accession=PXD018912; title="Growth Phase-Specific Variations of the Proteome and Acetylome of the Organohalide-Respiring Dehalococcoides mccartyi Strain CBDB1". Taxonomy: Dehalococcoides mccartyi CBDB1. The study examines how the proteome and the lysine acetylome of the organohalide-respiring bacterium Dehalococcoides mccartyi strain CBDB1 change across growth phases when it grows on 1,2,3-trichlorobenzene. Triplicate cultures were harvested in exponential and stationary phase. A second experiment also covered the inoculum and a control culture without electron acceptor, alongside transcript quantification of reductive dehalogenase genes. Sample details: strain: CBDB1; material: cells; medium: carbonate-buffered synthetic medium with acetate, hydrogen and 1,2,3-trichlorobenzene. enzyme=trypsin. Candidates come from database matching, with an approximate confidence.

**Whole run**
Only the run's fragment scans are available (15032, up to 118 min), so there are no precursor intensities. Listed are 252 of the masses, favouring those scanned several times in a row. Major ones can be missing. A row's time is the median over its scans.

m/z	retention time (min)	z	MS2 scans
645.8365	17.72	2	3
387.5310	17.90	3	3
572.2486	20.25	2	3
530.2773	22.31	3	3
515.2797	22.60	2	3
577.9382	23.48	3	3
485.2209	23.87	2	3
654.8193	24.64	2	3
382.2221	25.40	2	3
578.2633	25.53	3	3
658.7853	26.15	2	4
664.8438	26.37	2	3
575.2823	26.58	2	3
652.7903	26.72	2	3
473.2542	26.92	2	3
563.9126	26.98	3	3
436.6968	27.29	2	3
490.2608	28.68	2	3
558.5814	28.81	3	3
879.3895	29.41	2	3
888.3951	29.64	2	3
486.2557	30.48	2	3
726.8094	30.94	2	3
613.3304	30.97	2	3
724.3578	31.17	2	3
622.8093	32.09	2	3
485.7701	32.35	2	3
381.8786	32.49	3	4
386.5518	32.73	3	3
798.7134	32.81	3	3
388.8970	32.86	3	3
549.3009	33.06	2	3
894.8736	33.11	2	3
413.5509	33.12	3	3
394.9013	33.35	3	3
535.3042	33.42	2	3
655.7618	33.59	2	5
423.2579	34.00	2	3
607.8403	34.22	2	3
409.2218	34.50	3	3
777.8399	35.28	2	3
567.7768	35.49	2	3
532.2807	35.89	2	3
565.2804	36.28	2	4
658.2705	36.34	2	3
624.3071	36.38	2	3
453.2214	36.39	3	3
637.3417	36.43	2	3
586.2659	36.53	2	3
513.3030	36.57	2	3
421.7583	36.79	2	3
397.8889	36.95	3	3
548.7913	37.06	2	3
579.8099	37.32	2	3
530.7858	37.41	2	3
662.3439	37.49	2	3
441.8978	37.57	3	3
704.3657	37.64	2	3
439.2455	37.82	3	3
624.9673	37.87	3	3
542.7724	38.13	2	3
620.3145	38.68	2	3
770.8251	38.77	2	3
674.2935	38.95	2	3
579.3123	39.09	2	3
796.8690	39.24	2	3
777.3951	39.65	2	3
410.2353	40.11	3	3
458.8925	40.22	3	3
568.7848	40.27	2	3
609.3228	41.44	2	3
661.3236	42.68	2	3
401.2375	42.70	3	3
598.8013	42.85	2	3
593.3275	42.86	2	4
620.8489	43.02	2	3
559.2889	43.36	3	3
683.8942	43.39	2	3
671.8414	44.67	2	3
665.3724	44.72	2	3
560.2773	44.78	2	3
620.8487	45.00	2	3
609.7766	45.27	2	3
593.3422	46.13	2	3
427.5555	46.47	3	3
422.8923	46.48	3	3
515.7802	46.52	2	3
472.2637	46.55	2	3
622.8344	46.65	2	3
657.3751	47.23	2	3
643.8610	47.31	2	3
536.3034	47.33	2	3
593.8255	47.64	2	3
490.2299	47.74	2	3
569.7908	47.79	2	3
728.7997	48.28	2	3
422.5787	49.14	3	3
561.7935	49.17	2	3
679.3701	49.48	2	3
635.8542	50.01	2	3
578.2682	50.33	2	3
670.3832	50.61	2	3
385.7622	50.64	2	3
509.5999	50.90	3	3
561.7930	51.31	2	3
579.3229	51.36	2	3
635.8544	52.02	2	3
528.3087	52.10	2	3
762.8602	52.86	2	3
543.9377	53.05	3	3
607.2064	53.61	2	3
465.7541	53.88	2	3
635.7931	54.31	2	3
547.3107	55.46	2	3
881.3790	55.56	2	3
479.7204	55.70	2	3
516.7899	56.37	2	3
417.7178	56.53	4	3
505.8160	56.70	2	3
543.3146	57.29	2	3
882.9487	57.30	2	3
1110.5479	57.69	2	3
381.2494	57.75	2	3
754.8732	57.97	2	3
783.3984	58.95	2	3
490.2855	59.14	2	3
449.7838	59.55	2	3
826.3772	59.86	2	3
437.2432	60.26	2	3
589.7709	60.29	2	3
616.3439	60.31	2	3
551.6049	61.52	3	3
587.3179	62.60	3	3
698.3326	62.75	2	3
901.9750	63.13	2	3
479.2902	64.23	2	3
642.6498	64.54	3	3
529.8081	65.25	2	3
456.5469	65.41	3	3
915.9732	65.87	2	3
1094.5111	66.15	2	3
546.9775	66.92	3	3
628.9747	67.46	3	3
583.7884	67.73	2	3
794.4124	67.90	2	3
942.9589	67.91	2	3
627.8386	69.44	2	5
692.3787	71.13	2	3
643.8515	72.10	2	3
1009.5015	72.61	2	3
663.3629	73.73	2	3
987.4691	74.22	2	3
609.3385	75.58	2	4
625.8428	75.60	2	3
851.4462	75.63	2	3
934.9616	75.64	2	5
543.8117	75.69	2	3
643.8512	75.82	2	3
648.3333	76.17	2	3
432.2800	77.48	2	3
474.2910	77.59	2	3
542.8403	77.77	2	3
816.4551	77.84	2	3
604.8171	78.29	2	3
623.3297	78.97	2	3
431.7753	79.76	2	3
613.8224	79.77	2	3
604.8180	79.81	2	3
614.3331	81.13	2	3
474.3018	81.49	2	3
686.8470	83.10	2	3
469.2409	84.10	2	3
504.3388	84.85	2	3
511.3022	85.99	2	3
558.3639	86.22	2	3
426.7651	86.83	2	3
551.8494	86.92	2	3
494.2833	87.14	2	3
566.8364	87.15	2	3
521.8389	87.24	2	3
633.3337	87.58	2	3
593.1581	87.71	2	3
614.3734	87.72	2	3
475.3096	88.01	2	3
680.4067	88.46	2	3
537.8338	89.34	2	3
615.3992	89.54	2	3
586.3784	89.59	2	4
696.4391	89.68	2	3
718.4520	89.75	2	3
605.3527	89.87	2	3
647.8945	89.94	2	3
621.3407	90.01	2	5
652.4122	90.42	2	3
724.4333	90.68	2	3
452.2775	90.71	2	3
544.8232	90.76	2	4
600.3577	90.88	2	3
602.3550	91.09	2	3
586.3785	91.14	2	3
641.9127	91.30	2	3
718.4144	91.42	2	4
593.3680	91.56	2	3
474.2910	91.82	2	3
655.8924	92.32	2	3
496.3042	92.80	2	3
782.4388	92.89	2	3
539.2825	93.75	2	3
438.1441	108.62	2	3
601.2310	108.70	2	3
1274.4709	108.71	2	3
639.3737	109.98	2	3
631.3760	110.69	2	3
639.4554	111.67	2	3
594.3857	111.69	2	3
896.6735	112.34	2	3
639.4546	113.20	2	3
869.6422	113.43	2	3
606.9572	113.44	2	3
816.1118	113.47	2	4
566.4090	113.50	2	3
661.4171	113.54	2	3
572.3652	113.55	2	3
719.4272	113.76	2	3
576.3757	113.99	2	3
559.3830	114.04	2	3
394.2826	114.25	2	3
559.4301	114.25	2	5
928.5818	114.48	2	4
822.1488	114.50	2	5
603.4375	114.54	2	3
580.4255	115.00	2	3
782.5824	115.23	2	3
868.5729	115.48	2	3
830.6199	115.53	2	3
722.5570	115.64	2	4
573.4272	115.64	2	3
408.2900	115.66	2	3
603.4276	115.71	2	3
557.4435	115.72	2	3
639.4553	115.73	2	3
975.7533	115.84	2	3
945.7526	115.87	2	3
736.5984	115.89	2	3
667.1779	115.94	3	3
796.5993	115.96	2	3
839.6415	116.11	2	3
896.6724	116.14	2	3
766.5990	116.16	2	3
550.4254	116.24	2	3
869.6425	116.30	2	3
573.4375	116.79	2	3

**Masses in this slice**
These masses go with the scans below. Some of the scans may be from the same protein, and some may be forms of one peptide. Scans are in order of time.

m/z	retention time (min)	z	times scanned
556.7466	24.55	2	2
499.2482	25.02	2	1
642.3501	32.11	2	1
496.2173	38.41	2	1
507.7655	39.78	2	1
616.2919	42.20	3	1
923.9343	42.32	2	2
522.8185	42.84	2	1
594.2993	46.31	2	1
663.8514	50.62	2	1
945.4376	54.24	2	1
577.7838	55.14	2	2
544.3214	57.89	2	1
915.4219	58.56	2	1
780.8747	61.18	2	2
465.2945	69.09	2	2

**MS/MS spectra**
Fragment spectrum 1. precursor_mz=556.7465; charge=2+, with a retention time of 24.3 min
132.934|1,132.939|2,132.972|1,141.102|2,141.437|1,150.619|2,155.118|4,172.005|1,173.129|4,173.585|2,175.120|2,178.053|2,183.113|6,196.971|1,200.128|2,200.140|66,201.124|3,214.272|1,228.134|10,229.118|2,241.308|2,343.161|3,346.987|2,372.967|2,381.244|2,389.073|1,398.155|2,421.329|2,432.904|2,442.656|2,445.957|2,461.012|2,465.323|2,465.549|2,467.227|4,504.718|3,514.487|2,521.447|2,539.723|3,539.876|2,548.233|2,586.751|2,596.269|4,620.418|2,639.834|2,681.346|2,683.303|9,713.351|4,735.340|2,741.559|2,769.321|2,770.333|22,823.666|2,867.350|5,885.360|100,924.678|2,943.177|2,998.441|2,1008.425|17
Shortlist:
- NIDSSEYER - very strong, 99%
From: Chorismate synthase (aroC, Q3ZZI6)
Peak assignments:
132.934|1 ?,132.939|2 ?,132.972|1 ?,141.102|2 ?,141.437|1 ?,150.619|2 ?,155.118|4 ?,172.005|1 ?,173.129|4 ?,173.585|2 ?,175.120|2 y1+,178.053|2 ?,183.113|6 ?,196.971|1 ?,200.128|2 ?,200.140|66 a2+,201.124|3 int ID-CO,214.272|1 ?,228.134|10 b2+,229.118|2 int ID,241.308|2 ?,343.161|3 b3+,346.987|2 ?,372.967|2 ?,381.244|2 ?,389.073|1 ?,398.155|2 ?,421.329|2 ?,432.904|2 ?,442.656|2 ?,445.957|2 ?,461.012|2 ?,465.323|2 ?,465.549|2 ?,467.227|4 y3+,504.718|3 ?,514.487|2 ?,521.447|2 ?,539.723|3 ?,539.876|2 ?,548.233|2 p-NH3++,586.751|2 ?,596.269|4 y4+,620.418|2 ?,639.834|2 ?,681.346|2 ?,683.303|9 y5+,713.351|4 ?,735.340|2 ?,741.559|2 ?,769.321|2 ?,770.333|22 y6+,823.666|2 ?,867.350|5 y7-H2O+,885.360|100 y7+,924.678|2 ?,943.177|2 ?,998.441|2 y8+,1008.425|17 ?

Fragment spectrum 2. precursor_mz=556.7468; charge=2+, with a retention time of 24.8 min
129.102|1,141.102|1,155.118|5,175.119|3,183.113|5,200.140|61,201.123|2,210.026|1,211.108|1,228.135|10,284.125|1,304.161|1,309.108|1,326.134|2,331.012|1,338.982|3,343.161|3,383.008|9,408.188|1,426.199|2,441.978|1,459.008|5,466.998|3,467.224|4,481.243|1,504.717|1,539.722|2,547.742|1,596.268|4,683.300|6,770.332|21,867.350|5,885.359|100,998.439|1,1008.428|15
Same precursor as scan 1. Recurring here: that scan's b3+, y1+, y3+, y4+, y5+, y6+, y7+ and y8+.
Shortlist:
- NIDSSEYER - very strong, 99%
From: Chorismate synthase (aroC, Q3ZZI6)
Peak assignments:
129.102|1 ?,141.102|1 ?,155.118|5 ?,175.119|3 y1+,183.113|5 ?,200.140|61 a2+,201.123|2 ?,210.026|1 ?,211.108|1 b2-NH3+,228.135|10 b2+,284.125|1 ?,304.161|1 y2+,309.108|1 ?,326.134|2 b3-NH3+,331.012|1 ?,338.982|3 ?,343.161|3 b3+,383.008|9 ?,408.188|1 ?,426.199|2 ?,441.978|1 ?,459.008|5 ?,466.998|3 ?,467.224|4 y3+,481.243|1 ?,504.717|1 ?,539.722|2 ?,547.742|1 p-H2O++,596.268|4 y4+,683.300|6 y5+,770.332|21 y6+,867.350|5 y7-H2O+,885.359|100 y7+,998.439|1 y8+,1008.428|15 ?

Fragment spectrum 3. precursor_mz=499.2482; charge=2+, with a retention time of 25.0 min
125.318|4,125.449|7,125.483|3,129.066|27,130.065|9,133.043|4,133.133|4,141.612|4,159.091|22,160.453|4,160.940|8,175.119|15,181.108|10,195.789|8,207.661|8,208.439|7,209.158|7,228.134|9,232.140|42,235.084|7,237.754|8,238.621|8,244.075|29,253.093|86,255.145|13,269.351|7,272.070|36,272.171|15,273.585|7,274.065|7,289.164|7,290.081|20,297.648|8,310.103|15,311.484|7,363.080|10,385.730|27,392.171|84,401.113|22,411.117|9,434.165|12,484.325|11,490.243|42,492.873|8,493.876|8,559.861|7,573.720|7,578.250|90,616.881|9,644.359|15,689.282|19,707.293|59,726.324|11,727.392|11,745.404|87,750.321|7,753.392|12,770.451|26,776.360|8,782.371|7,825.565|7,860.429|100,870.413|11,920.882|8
Shortlist:
- HDTC(cam)IVPR - very strong, 99%
From: Chorismate synthase (aroC, Q3ZZI6)
Peak assignments:
125.318|4 ?,125.449|7 ?,125.483|3 ?,129.066|27 ?,130.065|9 ?,133.043|4 imm C(cam),133.133|4 ?,141.612|4 ?,159.091|22 ?,160.453|4 ?,160.940|8 ?,175.119|15 y1+,181.108|10 ?,195.789|8 ?,207.661|8 ?,208.439|7 ?,209.158|7 ?,228.134|9 ?,232.140|42 ?,235.084|7 b2-H2O+,237.754|8 ?,238.621|8 ?,244.075|29 ?,253.093|86 b2+,255.145|13 y2-NH3+,269.351|7 ?,272.070|36 ?,272.171|15 y2+,273.585|7 ?,274.065|7 ?,289.164|7 ?,290.081|20 ?,297.648|8 ?,310.103|15 ?,311.484|7 ?,363.080|10 ?,385.730|27 ?,392.171|84 ?,401.113|22 ?,411.117|9 ?,434.165|12 ?,484.325|11 y4+,490.243|42 p-H2O++,492.873|8 ?,493.876|8 ?,559.861|7 ?,573.720|7 ?,578.250|90 ?,616.881|9 ?,644.359|15 y5+,689.282|19 ?,707.293|59 ?,726.324|11 b6+,727.392|11 y6-H2O+,745.404|87 y6+,750.321|7 ?,753.392|12 ?,770.451|26 ?,776.360|8 ?,782.371|7 ?,825.565|7 ?,860.429|100 y7+,870.413|11 ?,920.882|8 ?

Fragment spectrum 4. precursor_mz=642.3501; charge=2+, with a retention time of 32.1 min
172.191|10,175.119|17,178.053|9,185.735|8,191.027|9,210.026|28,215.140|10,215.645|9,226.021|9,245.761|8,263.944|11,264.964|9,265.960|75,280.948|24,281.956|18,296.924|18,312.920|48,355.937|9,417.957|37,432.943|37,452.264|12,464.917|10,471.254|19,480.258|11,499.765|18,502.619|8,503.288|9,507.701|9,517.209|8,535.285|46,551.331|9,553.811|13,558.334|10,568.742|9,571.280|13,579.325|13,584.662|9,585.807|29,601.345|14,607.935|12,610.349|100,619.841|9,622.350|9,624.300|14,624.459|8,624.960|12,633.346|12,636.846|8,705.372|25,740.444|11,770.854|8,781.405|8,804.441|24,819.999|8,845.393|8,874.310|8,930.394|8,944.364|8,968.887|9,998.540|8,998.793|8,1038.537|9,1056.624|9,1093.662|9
Shortlist:
- ITAGHVM(ox)AGAIAR - very strong, 98%
From: Chorismate synthase (aroC, Q3ZZI6)
Peak assignments:
172.191|10 ?,175.119|17 y1+,178.053|9 ?,185.735|8 ?,191.027|9 ?,210.026|28 ?,215.140|10 b2+,215.645|9 ?,226.021|9 ?,245.761|8 ?,263.944|11 ?,264.964|9 ?,265.960|75 ?,280.948|24 ?,281.956|18 ?,296.924|18 ?,312.920|48 ?,355.937|9 ?,417.957|37 ?,432.943|37 ?,452.264|12 a5+,464.917|10 ?,471.254|19 y9++,480.258|11 b5+,499.765|18 y10++,502.619|8 ?,503.288|9 y11-CH4SO++,507.701|9 ?,517.209|8 ?,535.285|46 y11++,551.331|9 a6+,553.811|13 y12-CH4SO++,558.334|10 y6+,568.742|9 ?,571.280|13 ?,579.325|13 b6+,584.662|9 ?,585.807|29 y12++,601.345|14 ?,607.935|12 ?,610.349|100 p-CH4SO++,619.841|9 ?,622.350|9 ?,624.300|14 ?,624.459|8 ?,624.960|12 ?,633.346|12 p-H2O++,636.846|8 ?,705.372|25 y7+,740.444|11 y8-CH4SO+,770.854|8 ?,781.405|8 ?,804.441|24 y8+,819.999|8 ?,845.393|8 ?,874.310|8 ?,930.394|8 ?,944.364|8 ?,968.887|9 ?,998.540|8 ?,998.793|8 ?,1038.537|9 b11+,1056.624|9 ?,1093.662|9 ?

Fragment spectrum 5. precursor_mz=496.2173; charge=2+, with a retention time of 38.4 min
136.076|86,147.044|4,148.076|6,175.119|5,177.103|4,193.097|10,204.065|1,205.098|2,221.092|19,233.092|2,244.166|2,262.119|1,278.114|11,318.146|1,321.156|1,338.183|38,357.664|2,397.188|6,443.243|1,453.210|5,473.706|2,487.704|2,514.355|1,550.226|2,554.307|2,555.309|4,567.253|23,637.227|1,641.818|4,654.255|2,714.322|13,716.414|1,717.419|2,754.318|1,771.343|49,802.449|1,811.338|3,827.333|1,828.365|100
Shortlist:
- YGGFNDYR - very strong, 99%
From: Chorismate synthase (aroC, Q3ZZI6)
Peak assignments:
136.076|86 imm Y,147.044|4 ?,148.076|6 ?,175.119|5 y1+,177.103|4 int GF-CO,193.097|10 a2+,204.065|1 ?,205.098|2 int GF,221.092|19 b2+,233.092|2 ?,244.166|2 ?,262.119|1 int FN,278.114|11 b3+,318.146|1 ?,321.156|1 y2-NH3+,338.183|38 y2+,357.664|2 y5++,397.188|6 ?,443.243|1 ?,453.210|5 y3+,473.706|2 ?,487.704|2 p-NH3++,514.355|1 ?,550.226|2 y4-NH3+,554.307|2 ?,555.309|4 ?,567.253|23 y4+,637.227|1 b6-NH3+,641.818|4 ?,654.255|2 b6+,714.322|13 y5+,716.414|1 ?,717.419|2 ?,754.318|1 y6-NH3+,771.343|49 y6+,802.449|1 ?,811.338|3 y7-NH3+,827.333|1 ?,828.365|100 y7+

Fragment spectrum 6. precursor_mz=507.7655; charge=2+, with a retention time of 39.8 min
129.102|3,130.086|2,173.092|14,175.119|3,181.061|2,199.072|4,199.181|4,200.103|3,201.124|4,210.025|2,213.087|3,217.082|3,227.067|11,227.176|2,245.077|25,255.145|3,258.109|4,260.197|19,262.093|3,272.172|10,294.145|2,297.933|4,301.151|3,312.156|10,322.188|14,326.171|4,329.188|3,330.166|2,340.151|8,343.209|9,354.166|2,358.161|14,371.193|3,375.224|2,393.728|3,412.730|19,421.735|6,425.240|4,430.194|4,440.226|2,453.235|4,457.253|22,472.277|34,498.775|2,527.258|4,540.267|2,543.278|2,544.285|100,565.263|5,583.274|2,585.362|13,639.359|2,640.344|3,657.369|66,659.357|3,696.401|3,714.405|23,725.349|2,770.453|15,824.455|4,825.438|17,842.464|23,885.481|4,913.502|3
Shortlist:
- EDILSNAPR - very strong, 99%
From: Aspartyl/glutamyl-tRNA(Asn/Gln) amidotransferase subunit C (gatC, Q3ZYM6)
Peak assignments:
129.102|3 ?,130.086|2 ?,173.092|14 ?,175.119|3 y1+,181.061|2 ?,199.072|4 ?,199.181|4 int IL-CO,200.103|3 ?,201.124|4 int LS,210.025|2 ?,213.087|3 ?,217.082|3 a2+,227.067|11 b2-H2O+,227.176|2 int IL,245.077|25 b2+,255.145|3 y2-NH3+,258.109|4 ?,260.197|19 ?,262.093|3 ?,272.172|10 y2+,294.145|2 ?,297.933|4 ?,301.151|3 ?,312.156|10 ?,322.188|14 ?,326.171|4 ?,329.188|3 y6++,330.166|2 a3+,340.151|8 b3-H2O+,343.209|9 y3+,354.166|2 ?,358.161|14 b3+,371.193|3 ?,375.224|2 ?,393.728|3 ?,412.730|19 ?,421.735|6 ?,425.240|4 ?,430.194|4 ?,440.226|2 y4-NH3+,453.235|4 b4-H2O+,457.253|22 y4+,472.277|34 ?,498.775|2 ?,527.258|4 y5-NH3+,540.267|2 b5-H2O+,543.278|2 ?,544.285|100 y5+,565.263|5 ?,583.274|2 ?,585.362|13 ?,639.359|2 y6-H2O+,640.344|3 y6-NH3+,657.369|66 y6+,659.357|3 ?,696.401|3 ?,714.405|23 ?,725.349|2 b7-H2O+,770.453|15 y7+,824.455|4 ?,825.438|17 ?,842.464|23 ?,885.481|4 y8+,913.502|3 ?
Probable co-eluting peptide: TAQELPDLK, charge 2, m/z 507.78; its peaks: b2+ = 173.092; y2+ = 260.197; b3+ = 301.151; y3+ = 375.224; b4+ = 430.194; y4+ = 472.277; b5+ = 543.278; y5+ = 585.362; y6+ = 714.405; y7+ = 842.464; y8+ = 913.502

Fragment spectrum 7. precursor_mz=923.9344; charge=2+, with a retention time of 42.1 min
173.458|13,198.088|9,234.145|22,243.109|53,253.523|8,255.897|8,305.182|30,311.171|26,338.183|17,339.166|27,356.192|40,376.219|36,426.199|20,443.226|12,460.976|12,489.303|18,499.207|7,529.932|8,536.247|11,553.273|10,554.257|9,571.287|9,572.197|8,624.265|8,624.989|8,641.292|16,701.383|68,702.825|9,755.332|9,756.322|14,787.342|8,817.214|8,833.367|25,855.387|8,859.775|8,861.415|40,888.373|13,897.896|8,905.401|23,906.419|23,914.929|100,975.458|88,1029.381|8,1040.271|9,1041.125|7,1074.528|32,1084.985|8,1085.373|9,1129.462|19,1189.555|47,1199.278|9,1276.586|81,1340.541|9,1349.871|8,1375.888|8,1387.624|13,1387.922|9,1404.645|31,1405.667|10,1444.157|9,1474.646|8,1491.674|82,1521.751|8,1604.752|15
Shortlist:
- QNISQSDVNC(cam)PDLAASK - very strong, 99%
From: Chorismate synthase (aroC, Q3ZZI6)
Peak assignments:
173.458|13 ?,198.088|9 ?,234.145|22 y2+,243.109|53 b2+,253.523|8 ?,255.897|8 ?,305.182|30 y3+,311.171|26 ?,338.183|17 b3-H2O+,339.166|27 b3-NH3+,356.192|40 b3+,376.219|36 y4+,426.199|20 b4-NH3+,443.226|12 b4+,460.976|12 ?,489.303|18 y5+,499.207|7 ?,529.932|8 ?,536.247|11 ?,553.273|10 b5-H2O+,554.257|9 b5-NH3+,571.287|9 b5+,572.197|8 ?,624.265|8 ?,624.989|8 ?,641.292|16 b6-NH3+,701.383|68 y7+,702.825|9 y13++,755.332|9 b7-H2O+,756.322|14 b7-NH3+,787.342|8 ?,817.214|8 ?,833.367|25 ?,855.387|8 b8-NH3+,859.775|8 ?,861.415|40 y8+,888.373|13 ?,897.896|8 ?,905.401|23 ?,906.419|23 ?,914.929|100 p-H2O++,975.458|88 y9+,1029.381|8 ?,1040.271|9 ?,1041.125|7 ?,1074.528|32 y10+,1084.985|8 ?,1085.373|9 ?,1129.462|19 b10-NH3+,1189.555|47 y11+,1199.278|9 ?,1276.586|81 y12+,1340.541|9 ?,1349.871|8 ?,1375.888|8 ?,1387.624|13 y13-NH3+,1387.922|9 ?,1404.645|31 y13+,1405.667|10 ?,1444.157|9 ?,1474.646|8 y14-NH3+,1491.674|82 y14+,1521.751|8 ?,1604.752|15 y15+

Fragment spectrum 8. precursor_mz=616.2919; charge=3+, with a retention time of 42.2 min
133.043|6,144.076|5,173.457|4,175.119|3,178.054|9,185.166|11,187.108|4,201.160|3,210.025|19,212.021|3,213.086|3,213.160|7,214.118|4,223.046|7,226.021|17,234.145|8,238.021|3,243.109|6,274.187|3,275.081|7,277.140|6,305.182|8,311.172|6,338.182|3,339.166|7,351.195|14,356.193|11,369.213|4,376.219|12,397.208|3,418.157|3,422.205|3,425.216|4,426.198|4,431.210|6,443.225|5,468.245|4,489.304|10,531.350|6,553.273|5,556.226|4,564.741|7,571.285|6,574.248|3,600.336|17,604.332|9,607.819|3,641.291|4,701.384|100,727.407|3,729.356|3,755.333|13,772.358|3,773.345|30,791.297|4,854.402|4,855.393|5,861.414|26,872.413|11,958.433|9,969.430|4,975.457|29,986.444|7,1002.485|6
The same neutral mass as scan 7, in a different charge state and at about the same time. Recurring here: scan 7's b5+, y2+, y3+, y4+, y5+, y7+, y8+ and y9+.
Shortlist:
- QNISQSDVNC(cam)PDLAASK - very strong, 99%
From: Chorismate synthase (aroC, Q3ZZI6)
Peak assignments:
133.043|6 imm C(cam),144.076|5 ?,173.457|4 ?,175.119|3 ?,178.054|9 ?,185.166|11 ?,187.108|4 ?,201.160|3 ?,210.025|19 ?,212.021|3 ?,213.086|3 int PD,213.160|7 ?,214.118|4 int VN,223.046|7 ?,226.021|17 ?,234.145|8 y2+,238.021|3 ?,243.109|6 b2+,274.187|3 ?,275.081|7 int NC(cam),277.140|6 ?,305.182|8 y3+,311.172|6 ?,338.182|3 b3-H2O+,339.166|7 b3-NH3+,351.195|14 y7++,356.193|11 b3+,369.213|4 ?,376.219|12 y4+,397.208|3 int PDLA,418.157|3 int SQSD,422.205|3 y8-H2O++,425.216|4 b4-H2O+,426.198|4 b4-NH3+,431.210|6 y8++,443.225|5 b4+,468.245|4 int PDLAA,489.304|10 y5+,531.350|6 ?,553.273|5 b5-H2O+,556.226|4 ?,564.741|7 ?,571.285|6 b5+,574.248|3 ?,600.336|17 ?,604.332|9 y6+,607.819|3 ?,641.291|4 b6-NH3+,701.384|100 y7+,727.407|3 ?,729.356|3 ?,755.333|13 b7-H2O+,772.358|3 ?,773.345|30 b7+,791.297|4 ?,854.402|4 b8-H2O+,855.393|5 b8-NH3+,861.414|26 y8+,872.413|11 b8+,958.433|9 y9-NH3+,969.430|4 b9-NH3+,975.457|29 y9+,986.444|7 ?,1002.485|6 ?

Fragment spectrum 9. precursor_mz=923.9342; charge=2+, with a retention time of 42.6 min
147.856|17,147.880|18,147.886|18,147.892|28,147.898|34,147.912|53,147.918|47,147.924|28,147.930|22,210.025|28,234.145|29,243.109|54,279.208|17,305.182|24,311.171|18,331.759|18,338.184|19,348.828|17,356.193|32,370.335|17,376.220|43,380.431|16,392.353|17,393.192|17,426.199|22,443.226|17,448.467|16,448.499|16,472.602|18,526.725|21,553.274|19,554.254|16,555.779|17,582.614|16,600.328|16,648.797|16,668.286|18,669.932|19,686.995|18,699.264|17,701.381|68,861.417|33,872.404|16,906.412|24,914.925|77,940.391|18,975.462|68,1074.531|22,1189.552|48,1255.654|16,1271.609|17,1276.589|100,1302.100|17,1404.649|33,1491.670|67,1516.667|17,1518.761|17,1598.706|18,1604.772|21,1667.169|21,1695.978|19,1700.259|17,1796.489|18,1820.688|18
The same neutral mass as scan 8, in a different charge state and at about the same time. Recurring here: that scan's b4+, b8+, y2+, y3+, y4+, y7+, y8+ and y9+.
Shortlist:
- QNISQSDVNC(cam)PDLAASK - very strong, 99%
From: Chorismate synthase (aroC, Q3ZZI6)
Peak assignments:
147.856|17 ?,147.880|18 ?,147.886|18 ?,147.892|28 ?,147.898|34 ?,147.912|53 ?,147.918|47 ?,147.924|28 ?,147.930|22 ?,210.025|28 ?,234.145|29 y2+,243.109|54 b2+,279.208|17 ?,305.182|24 y3+,311.171|18 ?,331.759|18 ?,338.184|19 b3-H2O+,348.828|17 ?,356.193|32 b3+,370.335|17 ?,376.220|43 y4+,380.431|16 ?,392.353|17 ?,393.192|17 ?,426.199|22 b4-NH3+,443.226|17 b4+,448.467|16 ?,448.499|16 ?,472.602|18 ?,526.725|21 ?,553.274|19 b5-H2O+,554.254|16 b5-NH3+,555.779|17 ?,582.614|16 ?,600.328|16 ?,648.797|16 ?,668.286|18 ?,669.932|19 ?,686.995|18 ?,699.264|17 ?,701.381|68 y7+,861.417|33 y8+,872.404|16 b8+,906.412|24 ?,914.925|77 p-H2O++,940.391|18 ?,975.462|68 y9+,1074.531|22 y10+,1189.552|48 y11+,1255.654|16 ?,1271.609|17 ?,1276.589|100 y12+,1302.100|17 ?,1404.649|33 y13+,1491.670|67 y14+,1516.667|17 ?,1518.761|17 ?,1598.706|18 ?,1604.772|21 y15+,1667.169|21 ?,1695.978|19 ?,1700.259|17 ?,1796.489|18 ?,1820.688|18 ?

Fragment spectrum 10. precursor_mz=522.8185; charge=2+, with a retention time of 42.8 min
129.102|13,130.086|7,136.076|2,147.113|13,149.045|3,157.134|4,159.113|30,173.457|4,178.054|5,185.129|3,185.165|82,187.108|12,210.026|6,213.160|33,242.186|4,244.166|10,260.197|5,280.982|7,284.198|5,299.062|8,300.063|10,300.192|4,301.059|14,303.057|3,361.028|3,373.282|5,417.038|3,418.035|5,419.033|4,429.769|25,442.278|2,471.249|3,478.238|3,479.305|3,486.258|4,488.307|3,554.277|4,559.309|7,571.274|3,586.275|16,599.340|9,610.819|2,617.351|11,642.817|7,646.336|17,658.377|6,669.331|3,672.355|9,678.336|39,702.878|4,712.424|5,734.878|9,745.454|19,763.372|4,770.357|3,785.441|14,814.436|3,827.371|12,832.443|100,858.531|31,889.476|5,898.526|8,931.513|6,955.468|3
Shortlist:
- SVLKEDIIK - very strong, 99%
From: Aspartyl/glutamyl-tRNA(Asn/Gln) amidotransferase subunit C (gatC, Q3ZYM6)
Peak assignments:
129.102|13 y1-H2O+,130.086|7 y1-NH3+,136.076|2 ?,147.113|13 y1+,149.045|3 ?,157.134|4 ?,159.113|30 a2+,173.457|4 ?,178.054|5 ?,185.129|3 ?,185.165|82 ?,187.108|12 b2+,210.026|6 ?,213.160|33 ?,242.186|4 y2-H2O+,244.166|10 ?,260.197|5 y2+,280.982|7 ?,284.198|5 ?,299.062|8 ?,300.063|10 ?,300.192|4 b3+,301.059|14 ?,303.057|3 ?,361.028|3 ?,373.282|5 y3+,417.038|3 ?,418.035|5 ?,419.033|4 ?,429.769|25 y7++,442.278|2 ?,471.249|3 int EDII,478.238|3 ?,479.305|3 y8++,486.258|4 int LKED,488.307|3 y4+,554.277|4 ?,559.309|7 ?,571.274|3 ?,586.275|16 ?,599.340|9 y5-H2O+,610.819|2 ?,617.351|11 y5+,642.817|7 ?,646.336|17 ?,658.377|6 ?,669.331|3 ?,672.355|9 b6+,678.336|39 ?,702.878|4 ?,712.424|5 ?,734.878|9 ?,745.454|19 ?,763.372|4 ?,770.357|3 ?,785.441|14 b7+,814.436|3 ?,827.371|12 ?,832.443|100 ?,858.531|31 y7+,889.476|5 ?,898.526|8 b8+,931.513|6 ?,955.468|3 ?

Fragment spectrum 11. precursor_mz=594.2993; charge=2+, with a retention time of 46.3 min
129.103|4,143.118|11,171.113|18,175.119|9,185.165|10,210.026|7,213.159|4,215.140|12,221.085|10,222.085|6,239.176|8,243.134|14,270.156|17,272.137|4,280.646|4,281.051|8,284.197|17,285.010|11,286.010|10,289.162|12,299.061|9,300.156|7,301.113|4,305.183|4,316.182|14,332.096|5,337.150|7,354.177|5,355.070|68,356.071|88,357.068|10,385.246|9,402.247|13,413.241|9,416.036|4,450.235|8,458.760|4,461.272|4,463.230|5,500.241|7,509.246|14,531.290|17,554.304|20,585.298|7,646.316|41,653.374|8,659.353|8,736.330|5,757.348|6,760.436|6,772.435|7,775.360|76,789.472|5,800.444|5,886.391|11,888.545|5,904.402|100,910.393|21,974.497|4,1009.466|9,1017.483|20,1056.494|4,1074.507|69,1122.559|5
Shortlist:
- LGLEEDEINR - very strong, 99%
From: Aspartyl/glutamyl-tRNA(Asn/Gln) amidotransferase subunit C (gatC, Q3ZYM6)
Peak assignments:
129.103|4 ?,143.118|11 a2+,171.113|18 b2+,175.119|9 y1+,185.165|10 ?,210.026|7 ?,213.159|4 ?,215.140|12 int LE-CO,221.085|10 ?,222.085|6 ?,239.176|8 ?,243.134|14 int LE,270.156|17 ?,272.137|4 y2-NH3+,280.646|4 ?,281.051|8 ?,284.197|17 b3+,285.010|11 ?,286.010|10 ?,289.162|12 y2+,299.061|9 ?,300.156|7 int GLE,301.113|4 ?,305.183|4 ?,316.182|14 ?,332.096|5 ?,337.150|7 ?,354.177|5 ?,355.070|68 ?,356.071|88 ?,357.068|10 ?,385.246|9 a4+,402.247|13 y3+,413.241|9 b4+,416.036|4 ?,450.235|8 ?,458.760|4 ?,461.272|4 ?,463.230|5 ?,500.241|7 y8-H2O++,509.246|14 y8++,531.290|17 y4+,554.304|20 ?,585.298|7 p-H2O++,646.316|41 y5+,653.374|8 ?,659.353|8 ?,736.330|5 ?,757.348|6 y6-H2O+,760.436|6 ?,772.435|7 ?,775.360|76 y6+,789.472|5 ?,800.444|5 ?,886.391|11 y7-H2O+,888.545|5 ?,904.402|100 y7+,910.393|21 ?,974.497|4 ?,1009.466|9 ?,1017.483|20 y8+,1056.494|4 y9-H2O+,1074.507|69 y9+,1122.559|5 ?

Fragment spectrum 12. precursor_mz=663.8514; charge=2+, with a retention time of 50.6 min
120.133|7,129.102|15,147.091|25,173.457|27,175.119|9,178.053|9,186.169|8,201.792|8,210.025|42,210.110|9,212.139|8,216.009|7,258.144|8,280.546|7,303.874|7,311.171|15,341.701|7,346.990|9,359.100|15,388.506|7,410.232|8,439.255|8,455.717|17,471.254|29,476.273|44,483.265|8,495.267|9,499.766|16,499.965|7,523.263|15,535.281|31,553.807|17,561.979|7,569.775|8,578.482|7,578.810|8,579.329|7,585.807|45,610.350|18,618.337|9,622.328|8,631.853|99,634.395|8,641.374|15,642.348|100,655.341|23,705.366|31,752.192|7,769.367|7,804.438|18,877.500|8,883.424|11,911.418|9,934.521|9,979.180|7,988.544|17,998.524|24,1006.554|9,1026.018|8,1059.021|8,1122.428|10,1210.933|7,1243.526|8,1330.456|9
Compared with scan 4, this peptide measures about 43.00 Da heavier. Recurring here: scan 4's y1+, y7+, y8+, y9++, y10++, y11++ and y12++. Moved by the same mass: that scan's b2+ to 258.144, b5+ to 523.263, b6+ to 622.328.
Shortlist:
- (carb)-ITAGHVM(ox)AGAIAR - strong, 85%
From: Chorismate synthase (aroC, Q3ZZI6)
Peak assignments:
120.133|7 ?,129.102|15 a1+,147.091|25 ?,173.457|27 ?,175.119|9 y1+,178.053|9 ?,186.169|8 ?,201.792|8 ?,210.025|42 ?,210.110|9 ?,212.139|8 ?,216.009|7 ?,258.144|8 b2+,280.546|7 ?,303.874|7 ?,311.171|15 b3-H2O+,341.701|7 ?,346.990|9 ?,359.100|15 ?,388.506|7 ?,410.232|8 ?,439.255|8 y9-CH4SO++,455.717|17 ?,471.254|29 y9++,476.273|44 ?,483.265|8 ?,495.267|9 a5+,499.766|16 y10++,499.965|7 ?,523.263|15 b5+,535.281|31 y11++,553.807|17 y12-CH4SO++,561.979|7 ?,569.775|8 ?,578.482|7 ?,578.810|8 ?,579.329|7 ?,585.807|45 y12++,610.350|18 ?,618.337|9 ?,622.328|8 b6+,631.853|99 p-CH4SO++,634.395|8 ?,641.374|15 y7-CH4SO+,642.348|100 ?,655.341|23 p-NH3++,705.366|31 y7+,752.192|7 ?,769.367|7 b7+,804.438|18 y8+,877.500|8 y9-CH4SO+,883.424|11 ?,911.418|9 ?,934.521|9 y10-CH4SO+,979.180|7 ?,988.544|17 ?,998.524|24 y10+,1006.554|9 ?,1026.018|8 ?,1059.021|8 ?,1122.428|10 ?,1210.933|7 ?,1243.526|8 ?,1330.456|9 ?

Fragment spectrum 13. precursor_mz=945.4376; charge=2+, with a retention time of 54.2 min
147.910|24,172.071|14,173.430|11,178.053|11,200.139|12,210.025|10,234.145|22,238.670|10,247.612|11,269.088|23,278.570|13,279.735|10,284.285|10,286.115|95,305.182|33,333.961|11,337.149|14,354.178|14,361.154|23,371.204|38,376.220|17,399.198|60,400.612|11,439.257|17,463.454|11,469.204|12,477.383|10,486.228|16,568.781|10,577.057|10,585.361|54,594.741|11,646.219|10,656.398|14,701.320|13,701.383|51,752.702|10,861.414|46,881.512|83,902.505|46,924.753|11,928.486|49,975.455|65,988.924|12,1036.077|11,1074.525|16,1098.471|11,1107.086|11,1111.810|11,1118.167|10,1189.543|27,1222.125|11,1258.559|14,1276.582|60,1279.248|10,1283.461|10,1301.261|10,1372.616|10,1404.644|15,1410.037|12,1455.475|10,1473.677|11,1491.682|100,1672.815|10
Relative to scan 7, the neutral mass is about 43.01 Da heavier. Recurring here: that scan's y7+, y8+, y9+, y10+, y11+, y12+, y13+ and y14+. Shifted by that mass: that scan's b2+ to 286.115, b3+ to 399.198, b4+ to 486.228.
Shortlist:
- (carb)-QNISQSDVNC(cam)PDLAASK - strong, 90%
From: Chorismate synthase (aroC, Q3ZZI6)
Peak assignments:
147.910|24 ?,172.071|14 b1+,173.430|11 ?,178.053|11 ?,200.139|12 ?,210.025|10 ?,234.145|22 y2+,238.670|10 ?,247.612|11 ?,269.088|23 b2-NH3+,278.570|13 ?,279.735|10 ?,284.285|10 ?,286.115|95 b2+,305.182|33 y3+,333.961|11 ?,337.149|14 ?,354.178|14 ?,361.154|23 ?,371.204|38 a3+,376.220|17 y4+,399.198|60 b3+,400.612|11 ?,439.257|17 ?,463.454|11 ?,469.204|12 b4-NH3+,477.383|10 ?,486.228|16 b4+,568.781|10 ?,577.057|10 ?,585.361|54 ?,594.741|11 ?,646.219|10 ?,656.398|14 ?,701.320|13 b6+,701.383|51 y7+,752.702|10 ?,861.414|46 y8+,881.512|83 ?,902.505|46 ?,924.753|11 ?,928.486|49 ?,975.455|65 y9+,988.924|12 ?,1036.077|11 ?,1074.525|16 y10+,1098.471|11 ?,1107.086|11 ?,1111.810|11 ?,1118.167|10 ?,1189.543|27 y11+,1222.125|11 ?,1258.559|14 ?,1276.582|60 y12+,1279.248|10 ?,1283.461|10 ?,1301.261|10 ?,1372.616|10 ?,1404.644|15 y13+,1410.037|12 ?,1455.475|10 ?,1473.677|11 ?,1491.682|100 y14+,1672.815|10 ?

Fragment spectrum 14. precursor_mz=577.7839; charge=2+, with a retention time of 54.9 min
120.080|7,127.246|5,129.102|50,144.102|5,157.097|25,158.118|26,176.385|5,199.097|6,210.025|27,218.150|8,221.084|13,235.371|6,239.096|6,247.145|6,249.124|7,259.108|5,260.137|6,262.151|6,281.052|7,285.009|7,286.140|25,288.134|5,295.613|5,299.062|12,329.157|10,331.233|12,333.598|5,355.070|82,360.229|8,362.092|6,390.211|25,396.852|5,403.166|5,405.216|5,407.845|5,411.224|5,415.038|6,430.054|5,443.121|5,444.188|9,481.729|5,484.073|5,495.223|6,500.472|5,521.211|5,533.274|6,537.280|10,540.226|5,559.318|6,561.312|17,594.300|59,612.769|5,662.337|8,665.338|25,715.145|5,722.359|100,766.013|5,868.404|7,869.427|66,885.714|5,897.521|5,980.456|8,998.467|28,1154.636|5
Shortlist:
- GVEFGAGFGASR - very strong, 99%
From: Chorismate synthase (aroC, Q3ZZI6)
Peak assignments:
120.080|7 imm F,127.246|5 ?,129.102|50 a2+,144.102|5 ?,157.097|25 b2+,158.118|26 ?,176.385|5 ?,199.097|6 ?,210.025|27 ?,218.150|8 ?,221.084|13 ?,235.371|6 ?,239.096|6 ?,247.145|6 ?,249.124|7 ?,259.108|5 ?,260.137|6 ?,262.151|6 y2+,281.052|7 ?,285.009|7 ?,286.140|25 b3+,288.134|5 ?,295.613|5 ?,299.062|12 ?,329.157|10 ?,331.233|12 ?,333.598|5 ?,355.070|82 ?,360.229|8 ?,362.092|6 ?,390.211|25 y4+,396.852|5 ?,403.166|5 ?,405.216|5 ?,407.845|5 ?,411.224|5 ?,415.038|6 ?,430.054|5 ?,443.121|5 ?,444.188|9 ?,481.729|5 ?,484.073|5 ?,495.223|6 ?,500.472|5 ?,521.211|5 ?,533.274|6 ?,537.280|10 y5+,540.226|5 ?,559.318|6 ?,561.312|17 ?,594.300|59 y6+,612.769|5 ?,662.337|8 ?,665.338|25 y7+,715.145|5 ?,722.359|100 y8+,766.013|5 ?,868.404|7 ?,869.427|66 y9+,885.714|5 ?,897.521|5 ?,980.456|8 b11+,998.467|28 y10+,1154.636|5 ?

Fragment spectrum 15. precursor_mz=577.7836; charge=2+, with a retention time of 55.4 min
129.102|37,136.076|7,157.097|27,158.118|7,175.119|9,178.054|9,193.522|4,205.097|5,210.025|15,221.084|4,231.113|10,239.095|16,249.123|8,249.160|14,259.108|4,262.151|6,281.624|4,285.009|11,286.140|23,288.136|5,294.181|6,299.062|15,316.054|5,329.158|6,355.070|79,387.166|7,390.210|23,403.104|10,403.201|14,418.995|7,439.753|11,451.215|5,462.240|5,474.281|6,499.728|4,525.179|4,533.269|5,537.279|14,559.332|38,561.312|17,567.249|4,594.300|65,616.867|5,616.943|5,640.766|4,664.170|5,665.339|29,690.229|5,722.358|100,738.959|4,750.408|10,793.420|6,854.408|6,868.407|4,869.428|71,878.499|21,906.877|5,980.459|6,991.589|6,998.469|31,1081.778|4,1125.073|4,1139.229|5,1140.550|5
Same precursor as scan 14. Shared peaks include scan 14's y2+, y4+, y5+, y6+, y7+, y8+, y9+ and y10+.
Shortlist:
- GVEFGAGFGASR - very strong, 99%
From: Chorismate synthase (aroC, Q3ZZI6)
Peak assignments:
129.102|37 a2+,136.076|7 ?,157.097|27 b2+,158.118|7 ?,175.119|9 y1+,178.054|9 ?,193.522|4 ?,205.097|5 int FG,210.025|15 ?,221.084|4 ?,231.113|10 ?,239.095|16 ?,249.123|8 ?,249.160|14 ?,259.108|4 ?,262.151|6 y2+,281.624|4 ?,285.009|11 ?,286.140|23 b3+,288.136|5 ?,294.181|6 ?,299.062|15 ?,316.054|5 ?,329.158|6 ?,355.070|79 ?,387.166|7 ?,390.210|23 y4+,403.104|10 ?,403.201|14 ?,418.995|7 ?,439.753|11 ?,451.215|5 ?,462.240|5 ?,474.281|6 ?,499.728|4 ?,525.179|4 ?,533.269|5 ?,537.279|14 y5+,559.332|38 ?,561.312|17 ?,567.249|4 ?,594.300|65 y6+,616.867|5 ?,616.943|5 ?,640.766|4 ?,664.170|5 ?,665.339|29 y7+,690.229|5 ?,722.358|100 y8+,738.959|4 ?,750.408|10 ?,793.420|6 ?,854.408|6 ?,868.407|4 ?,869.428|71 y9+,878.499|21 ?,906.877|5 ?,980.459|6 ?,991.589|6 ?,998.469|31 y10+,1081.778|4 ?,1125.073|4 ?,1139.229|5 ?,1140.550|5 ?

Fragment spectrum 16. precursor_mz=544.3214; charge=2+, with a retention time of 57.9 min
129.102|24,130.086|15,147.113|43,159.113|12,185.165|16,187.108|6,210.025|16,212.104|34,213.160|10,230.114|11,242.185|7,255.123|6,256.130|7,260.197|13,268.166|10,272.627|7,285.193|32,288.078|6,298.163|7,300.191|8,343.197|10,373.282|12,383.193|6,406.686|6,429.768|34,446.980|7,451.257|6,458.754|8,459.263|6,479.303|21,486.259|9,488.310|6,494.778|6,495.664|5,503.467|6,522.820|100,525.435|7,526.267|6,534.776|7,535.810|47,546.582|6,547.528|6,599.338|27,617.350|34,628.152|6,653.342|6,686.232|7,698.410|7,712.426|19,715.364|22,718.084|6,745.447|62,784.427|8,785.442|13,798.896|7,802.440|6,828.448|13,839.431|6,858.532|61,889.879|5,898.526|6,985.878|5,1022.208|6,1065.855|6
Against scan 10, the neutral mass is about 43.01 Da heavier. Shared peaks include that scan's y1+, y2+, y3+, y4+, y5+, y7+, y7++ and y8++. Shifted by that mass: scan 10's b2+ to 230.114, b3+ to 343.197, b6+ to 715.364, b7+ to 828.448.
Shortlist:
- (carb)-SVLKEDIIK - strong, 90%
From: Aspartyl/glutamyl-tRNA(Asn/Gln) amidotransferase subunit C (gatC, Q3ZYM6)
Peak assignments:
129.102|24 y1-H2O+,130.086|15 y1-NH3+,147.113|43 y1+,159.113|12 ?,185.165|16 int VL-CO,187.108|6 ?,210.025|16 ?,212.104|34 b2-H2O+,213.160|10 int VL,230.114|11 b2+,242.185|7 y2-H2O+,255.123|6 ?,256.130|7 ?,260.197|13 y2+,268.166|10 ?,272.627|7 ?,285.193|32 ?,288.078|6 ?,298.163|7 ?,300.191|8 ?,343.197|10 b3+,373.282|12 y3+,383.193|6 ?,406.686|6 ?,429.768|34 y7++,446.980|7 ?,451.257|6 ?,458.754|8 ?,459.263|6 ?,479.303|21 y8++,486.259|9 int LKED,488.310|6 y4+,494.778|6 ?,495.664|5 ?,503.467|6 ?,522.820|100 ?,525.435|7 ?,526.267|6 ?,534.776|7 ?,535.810|47 p-NH3++,546.582|6 ?,547.528|6 ?,599.338|27 y5-H2O+,617.350|34 y5+,628.152|6 ?,653.342|6 ?,686.232|7 ?,698.410|7 ?,712.426|19 ?,715.364|22 b6+,718.084|6 ?,745.447|62 y6+,784.427|8 ?,785.442|13 ?,798.896|7 ?,802.440|6 ?,828.448|13 b7+,839.431|6 ?,858.532|61 y7+,889.879|5 ?,898.526|6 ?,985.878|5 ?,1022.208|6 ?,1065.855|6 ?

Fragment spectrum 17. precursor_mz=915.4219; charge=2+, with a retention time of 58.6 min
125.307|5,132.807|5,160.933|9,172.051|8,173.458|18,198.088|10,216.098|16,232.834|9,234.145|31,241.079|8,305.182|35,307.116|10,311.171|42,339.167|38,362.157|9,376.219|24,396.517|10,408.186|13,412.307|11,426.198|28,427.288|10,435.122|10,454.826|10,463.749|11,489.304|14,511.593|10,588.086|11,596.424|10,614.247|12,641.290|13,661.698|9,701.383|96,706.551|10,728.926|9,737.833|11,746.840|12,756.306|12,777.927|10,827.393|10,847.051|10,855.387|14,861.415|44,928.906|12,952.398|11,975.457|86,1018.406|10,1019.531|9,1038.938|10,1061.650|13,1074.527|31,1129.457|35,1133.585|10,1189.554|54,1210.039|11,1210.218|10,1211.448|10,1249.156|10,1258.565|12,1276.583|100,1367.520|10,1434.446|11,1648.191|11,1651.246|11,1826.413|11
Compared with scan 9, this peptide measures about 17.02 Da lighter. Shared peaks include scan 9's y3+, y4+, y7+, y8+, y9+, y10+, y11+ and y12+. Shifted by that mass: scan 9's b3+ to 339.167, b4+ to 426.198, b8+ to 855.387.
Shortlist:
- (pyro)-QNISQSDVNC(cam)PDLAASK - very strong, 99%
From: Chorismate synthase (aroC, Q3ZZI6)
Peak assignments:
125.307|5 ?,132.807|5 ?,160.933|9 ?,172.051|8 ?,173.458|18 ?,198.088|10 a2+,216.098|16 int SQ,232.834|9 ?,234.145|31 y2+,241.079|8 ?,305.182|35 y3+,307.116|10 ?,311.171|42 a3+,339.167|38 b3+,362.157|9 ?,376.219|24 y4+,396.517|10 ?,408.186|13 b4-H2O+,412.307|11 ?,426.198|28 b4+,427.288|10 ?,435.122|10 ?,454.826|10 ?,463.749|11 ?,489.304|14 y5+,511.593|10 ?,588.086|11 ?,596.424|10 ?,614.247|12 ?,641.290|13 b6+,661.698|9 ?,701.383|96 y7+,706.551|10 ?,728.926|9 ?,737.833|11 y14-NH3++,746.840|12 ?,756.306|12 ?,777.927|10 ?,827.393|10 a8+,847.051|10 ?,855.387|14 b8+,861.415|44 y8+,928.906|12 ?,952.398|11 b9-NH3+,975.457|86 y9+,1018.406|10 ?,1019.531|9 ?,1038.938|10 ?,1061.650|13 ?,1074.527|31 y10+,1129.457|35 b10+,1133.585|10 ?,1189.554|54 y11+,1210.039|11 ?,1210.218|10 ?,1211.448|10 ?,1249.156|10 ?,1258.565|12 y12-H2O+,1276.583|100 y12+,1367.520|10 ?,1434.446|11 ?,1648.191|11 ?,1651.246|11 ?,1826.413|11 ?

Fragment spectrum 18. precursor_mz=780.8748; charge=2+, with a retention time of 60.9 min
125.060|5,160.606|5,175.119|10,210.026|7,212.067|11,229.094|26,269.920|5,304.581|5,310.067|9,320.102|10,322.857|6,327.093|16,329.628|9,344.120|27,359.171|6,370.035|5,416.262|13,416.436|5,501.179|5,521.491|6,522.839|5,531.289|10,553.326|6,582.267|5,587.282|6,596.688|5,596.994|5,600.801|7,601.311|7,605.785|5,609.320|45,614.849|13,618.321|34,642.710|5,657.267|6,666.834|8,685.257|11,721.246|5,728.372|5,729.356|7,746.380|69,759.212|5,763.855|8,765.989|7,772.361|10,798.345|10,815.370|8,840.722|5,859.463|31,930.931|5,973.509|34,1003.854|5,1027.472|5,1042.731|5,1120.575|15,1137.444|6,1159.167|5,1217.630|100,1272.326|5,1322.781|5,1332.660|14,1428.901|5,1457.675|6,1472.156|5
Shortlist:
- NNDPFNIQSDQIR - very strong, 99%
From: Chorismate synthase (aroC, Q3ZZI6)
Peak assignments:
125.060|5 ?,160.606|5 ?,175.119|10 y1+,210.026|7 ?,212.067|11 b2-NH3+,229.094|26 b2+,269.920|5 ?,304.581|5 ?,310.067|9 ?,320.102|10 ?,322.857|6 ?,327.093|16 b3-NH3+,329.628|9 ?,344.120|27 b3+,359.171|6 int PFN,370.035|5 ?,416.262|13 y3+,416.436|5 ?,501.179|5 ?,521.491|6 ?,522.839|5 ?,531.289|10 y4+,553.326|6 ?,582.267|5 ?,587.282|6 ?,596.688|5 ?,596.994|5 ?,600.801|7 y10-NH3++,601.311|7 ?,605.785|5 ?,609.320|45 y10++,614.849|13 ?,618.321|34 y5+,642.710|5 ?,657.267|6 ?,666.834|8 y11++,685.257|11 b6-NH3+,721.246|5 ?,728.372|5 y6-H2O+,729.356|7 y6-NH3+,746.380|69 y6+,759.212|5 ?,763.855|8 ?,765.989|7 ?,772.361|10 p-NH3++,798.345|10 b7-NH3+,815.370|8 b7+,840.722|5 ?,859.463|31 y7+,930.931|5 ?,973.509|34 y8+,1003.854|5 ?,1027.472|5 ?,1042.731|5 ?,1120.575|15 y9+,1137.444|6 ?,1159.167|5 ?,1217.630|100 y10+,1272.326|5 ?,1322.781|5 ?,1332.660|14 y11+,1428.901|5 ?,1457.675|6 ?,1472.156|5 ?

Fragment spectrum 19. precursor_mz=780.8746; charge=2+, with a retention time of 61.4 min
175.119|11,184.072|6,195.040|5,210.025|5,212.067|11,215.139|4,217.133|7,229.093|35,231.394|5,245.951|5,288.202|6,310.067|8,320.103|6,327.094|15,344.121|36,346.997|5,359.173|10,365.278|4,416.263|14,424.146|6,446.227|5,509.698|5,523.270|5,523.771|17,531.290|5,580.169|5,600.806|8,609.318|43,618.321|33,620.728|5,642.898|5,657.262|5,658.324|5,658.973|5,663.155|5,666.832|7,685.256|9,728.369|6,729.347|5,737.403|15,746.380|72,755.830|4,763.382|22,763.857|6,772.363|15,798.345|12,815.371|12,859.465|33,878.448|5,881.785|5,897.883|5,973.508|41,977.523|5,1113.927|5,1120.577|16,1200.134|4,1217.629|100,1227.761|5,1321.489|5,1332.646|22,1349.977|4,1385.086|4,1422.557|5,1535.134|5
Same precursor as scan 18. Recurring here: that scan's y6+, y7+, y8+, y9+, y10+, y10++, y11+ and y11++.
Shortlist:
- NNDPFNIQSDQIR - very strong, 99%
From: Chorismate synthase (aroC, Q3ZZI6)
Peak assignments:
175.119|11 y1+,184.072|6 ?,195.040|5 ?,210.025|5 ?,212.067|11 b2-NH3+,215.139|4 ?,217.133|7 ?,229.093|35 b2+,231.394|5 ?,245.951|5 ?,288.202|6 y2+,310.067|8 ?,320.103|6 ?,327.094|15 b3-NH3+,344.121|36 b3+,346.997|5 ?,359.173|10 int PFN,365.278|4 ?,416.263|14 y3+,424.146|6 b4-NH3+,446.227|5 ?,509.698|5 ?,523.270|5 ?,523.771|17 ?,531.290|5 y4+,580.169|5 ?,600.806|8 y10-NH3++,609.318|43 y10++,618.321|33 y5+,620.728|5 ?,642.898|5 ?,657.262|5 ?,658.324|5 y11-NH3++,658.973|5 ?,663.155|5 ?,666.832|7 y11++,685.256|9 b6-NH3+,728.369|6 y6-H2O+,729.347|5 y6-NH3+,737.403|15 ?,746.380|72 y6+,755.830|4 ?,763.382|22 ?,763.857|6 ?,772.363|15 p-NH3++,798.345|12 b7-NH3+,815.371|12 b7+,859.465|33 y7+,878.448|5 ?,881.785|5 ?,897.883|5 ?,973.508|41 y8+,977.523|5 ?,1113.927|5 ?,1120.577|16 y9+,1200.134|4 ?,1217.629|100 y10+,1227.761|5 ?,1321.489|5 ?,1332.646|22 y11+,1349.977|4 ?,1385.086|4 ?,1422.557|5 ?,1535.134|5 ?

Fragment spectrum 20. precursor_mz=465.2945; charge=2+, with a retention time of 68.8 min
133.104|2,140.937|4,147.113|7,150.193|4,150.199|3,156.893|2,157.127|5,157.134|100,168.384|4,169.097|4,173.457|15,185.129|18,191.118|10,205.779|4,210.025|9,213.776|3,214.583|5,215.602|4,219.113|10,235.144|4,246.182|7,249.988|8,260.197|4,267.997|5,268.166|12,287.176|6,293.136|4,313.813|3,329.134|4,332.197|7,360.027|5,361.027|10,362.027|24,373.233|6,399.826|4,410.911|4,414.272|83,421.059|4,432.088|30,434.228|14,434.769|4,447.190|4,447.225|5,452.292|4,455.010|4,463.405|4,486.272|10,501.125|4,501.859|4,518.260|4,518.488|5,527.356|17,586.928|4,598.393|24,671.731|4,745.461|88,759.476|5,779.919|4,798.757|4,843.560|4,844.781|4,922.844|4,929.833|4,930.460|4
Shortlist:
- AIFAIPAVK - very strong, 99%
From: Chorismate synthase (aroC, Q3ZZI6)
Peak assignments:
133.104|2 ?,140.937|4 ?,147.113|7 y1+,150.193|4 ?,150.199|3 ?,156.893|2 ?,157.127|5 ?,157.134|100 a2+,168.384|4 ?,169.097|4 int PA,173.457|15 ?,185.129|18 b2+,191.118|10 int FA-CO,205.779|4 ?,210.025|9 ?,213.776|3 ?,214.583|5 ?,215.602|4 ?,219.113|10 int FA,235.144|4 ?,246.182|7 y2+,249.988|8 ?,260.197|4 ?,267.997|5 ?,268.166|12 int PAV,287.176|6 ?,293.136|4 ?,313.813|3 ?,329.134|4 ?,332.197|7 b3+,360.027|5 ?,361.027|10 ?,362.027|24 ?,373.233|6 y7++,399.826|4 ?,410.911|4 ?,414.272|83 y4+,421.059|4 ?,432.088|30 ?,434.228|14 ?,434.769|4 ?,447.190|4 ?,447.225|5 ?,452.292|4 ?,455.010|4 ?,463.405|4 ?,486.272|10 ?,501.125|4 ?,501.859|4 ?,518.260|4 ?,518.488|5 ?,527.356|17 y5+,586.928|4 ?,598.393|24 y6+,671.731|4 ?,745.461|88 y7+,759.476|5 ?,779.919|4 ?,798.757|4 ?,843.560|4 ?,844.781|4 ?,922.844|4 ?,929.833|4 ?,930.460|4 ?

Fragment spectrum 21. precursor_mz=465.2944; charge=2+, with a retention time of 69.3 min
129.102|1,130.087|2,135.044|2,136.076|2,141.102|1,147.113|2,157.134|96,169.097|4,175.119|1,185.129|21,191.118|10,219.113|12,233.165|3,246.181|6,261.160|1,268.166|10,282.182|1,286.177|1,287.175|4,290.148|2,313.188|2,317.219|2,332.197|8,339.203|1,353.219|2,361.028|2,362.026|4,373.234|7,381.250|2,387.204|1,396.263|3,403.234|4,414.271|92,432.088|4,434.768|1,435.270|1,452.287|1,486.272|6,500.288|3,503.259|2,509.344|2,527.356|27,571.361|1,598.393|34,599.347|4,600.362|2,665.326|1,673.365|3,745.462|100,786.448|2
The same precursor as scan 20. Recurring here: that scan's b3+, y1+, y2+, y4+, y5+, y6+, y7+ and y7++.
Shortlist:
- AIFAIPAVK - very strong, 99%
From: Chorismate synthase (aroC, Q3ZZI6)
Peak assignments:
129.102|1 y1-H2O+,130.087|2 y1-NH3+,135.044|2 ?,136.076|2 ?,141.102|1 int PA-CO,147.113|2 y1+,157.134|96 a2+,169.097|4 int PA,175.119|1 ?,185.129|21 b2+,191.118|10 int FA-CO,219.113|12 int FA,233.165|3 int IF-CO,246.181|6 y2+,261.160|1 int IF,268.166|10 int PAV,282.182|1 int AIP,286.177|1 ?,287.175|4 ?,290.148|2 ?,313.188|2 ?,317.219|2 y3+,332.197|8 b3+,339.203|1 ?,353.219|2 int AIPA,361.028|2 ?,362.026|4 ?,373.234|7 y7++,381.250|2 int IPAV,387.204|1 ?,396.263|3 y4-H2O+,403.234|4 b4+,414.271|92 y4+,432.088|4 ?,434.768|1 ?,435.270|1 ?,452.287|1 ?,486.272|6 ?,500.288|3 ?,503.259|2 ?,509.344|2 ?,527.356|27 y5+,571.361|1 ?,598.393|34 y6+,599.347|4 ?,600.362|2 ?,665.326|1 ?,673.365|3 ?,745.462|100 y7+,786.448|2 ?

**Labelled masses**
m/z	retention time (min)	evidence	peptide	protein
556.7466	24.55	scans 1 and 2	NIDSSEYER	aroC
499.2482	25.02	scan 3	HDTC(cam)IVPR	aroC
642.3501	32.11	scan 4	ITAGHVM(ox)AGAIAR	aroC
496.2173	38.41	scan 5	YGGFNDYR	aroC
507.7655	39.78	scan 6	EDILSNAPR	gatC
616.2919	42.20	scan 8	QNISQSDVNC(cam)PDLAASK	aroC
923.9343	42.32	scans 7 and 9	QNISQSDVNC(cam)PDLAASK	aroC
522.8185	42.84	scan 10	SVLKEDIIK	gatC
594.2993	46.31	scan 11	LGLEEDEINR	gatC
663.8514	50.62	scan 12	(carb)-ITAGHVM(ox)AGAIAR	aroC
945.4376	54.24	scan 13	(carb)-QNISQSDVNC(cam)PDLAASK	aroC
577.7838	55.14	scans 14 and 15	GVEFGAGFGASR	aroC
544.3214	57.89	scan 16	(carb)-SVLKEDIIK	gatC
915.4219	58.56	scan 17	(pyro)-QNISQSDVNC(cam)PDLAASK	aroC
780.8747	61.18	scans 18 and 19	NNDPFNIQSDQIR	aroC
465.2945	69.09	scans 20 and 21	AIFAIPAVK	aroC

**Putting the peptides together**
- Scans 1, 2, 3, 4, 5, 7, 8, 9, 12, 13, 14, 15, 17, 18, 19, 20 and 21: 8 peptides of Chorismate synthase (aroC, Q3ZZI6). These scans cover residues 88-96, 114-121, 130-142, 174-190, 236-256, 262-274 and 328-335 of its 364 residues.
- Scans 6, 10, 11 and 16: 3 peptides of Aspartyl/glutamyl-tRNA(Asn/Gln) amidotransferase subunit C (gatC, Q3ZYM6). These scans cover residues 17-26, 60-68 and 74-82 of its 95 residues.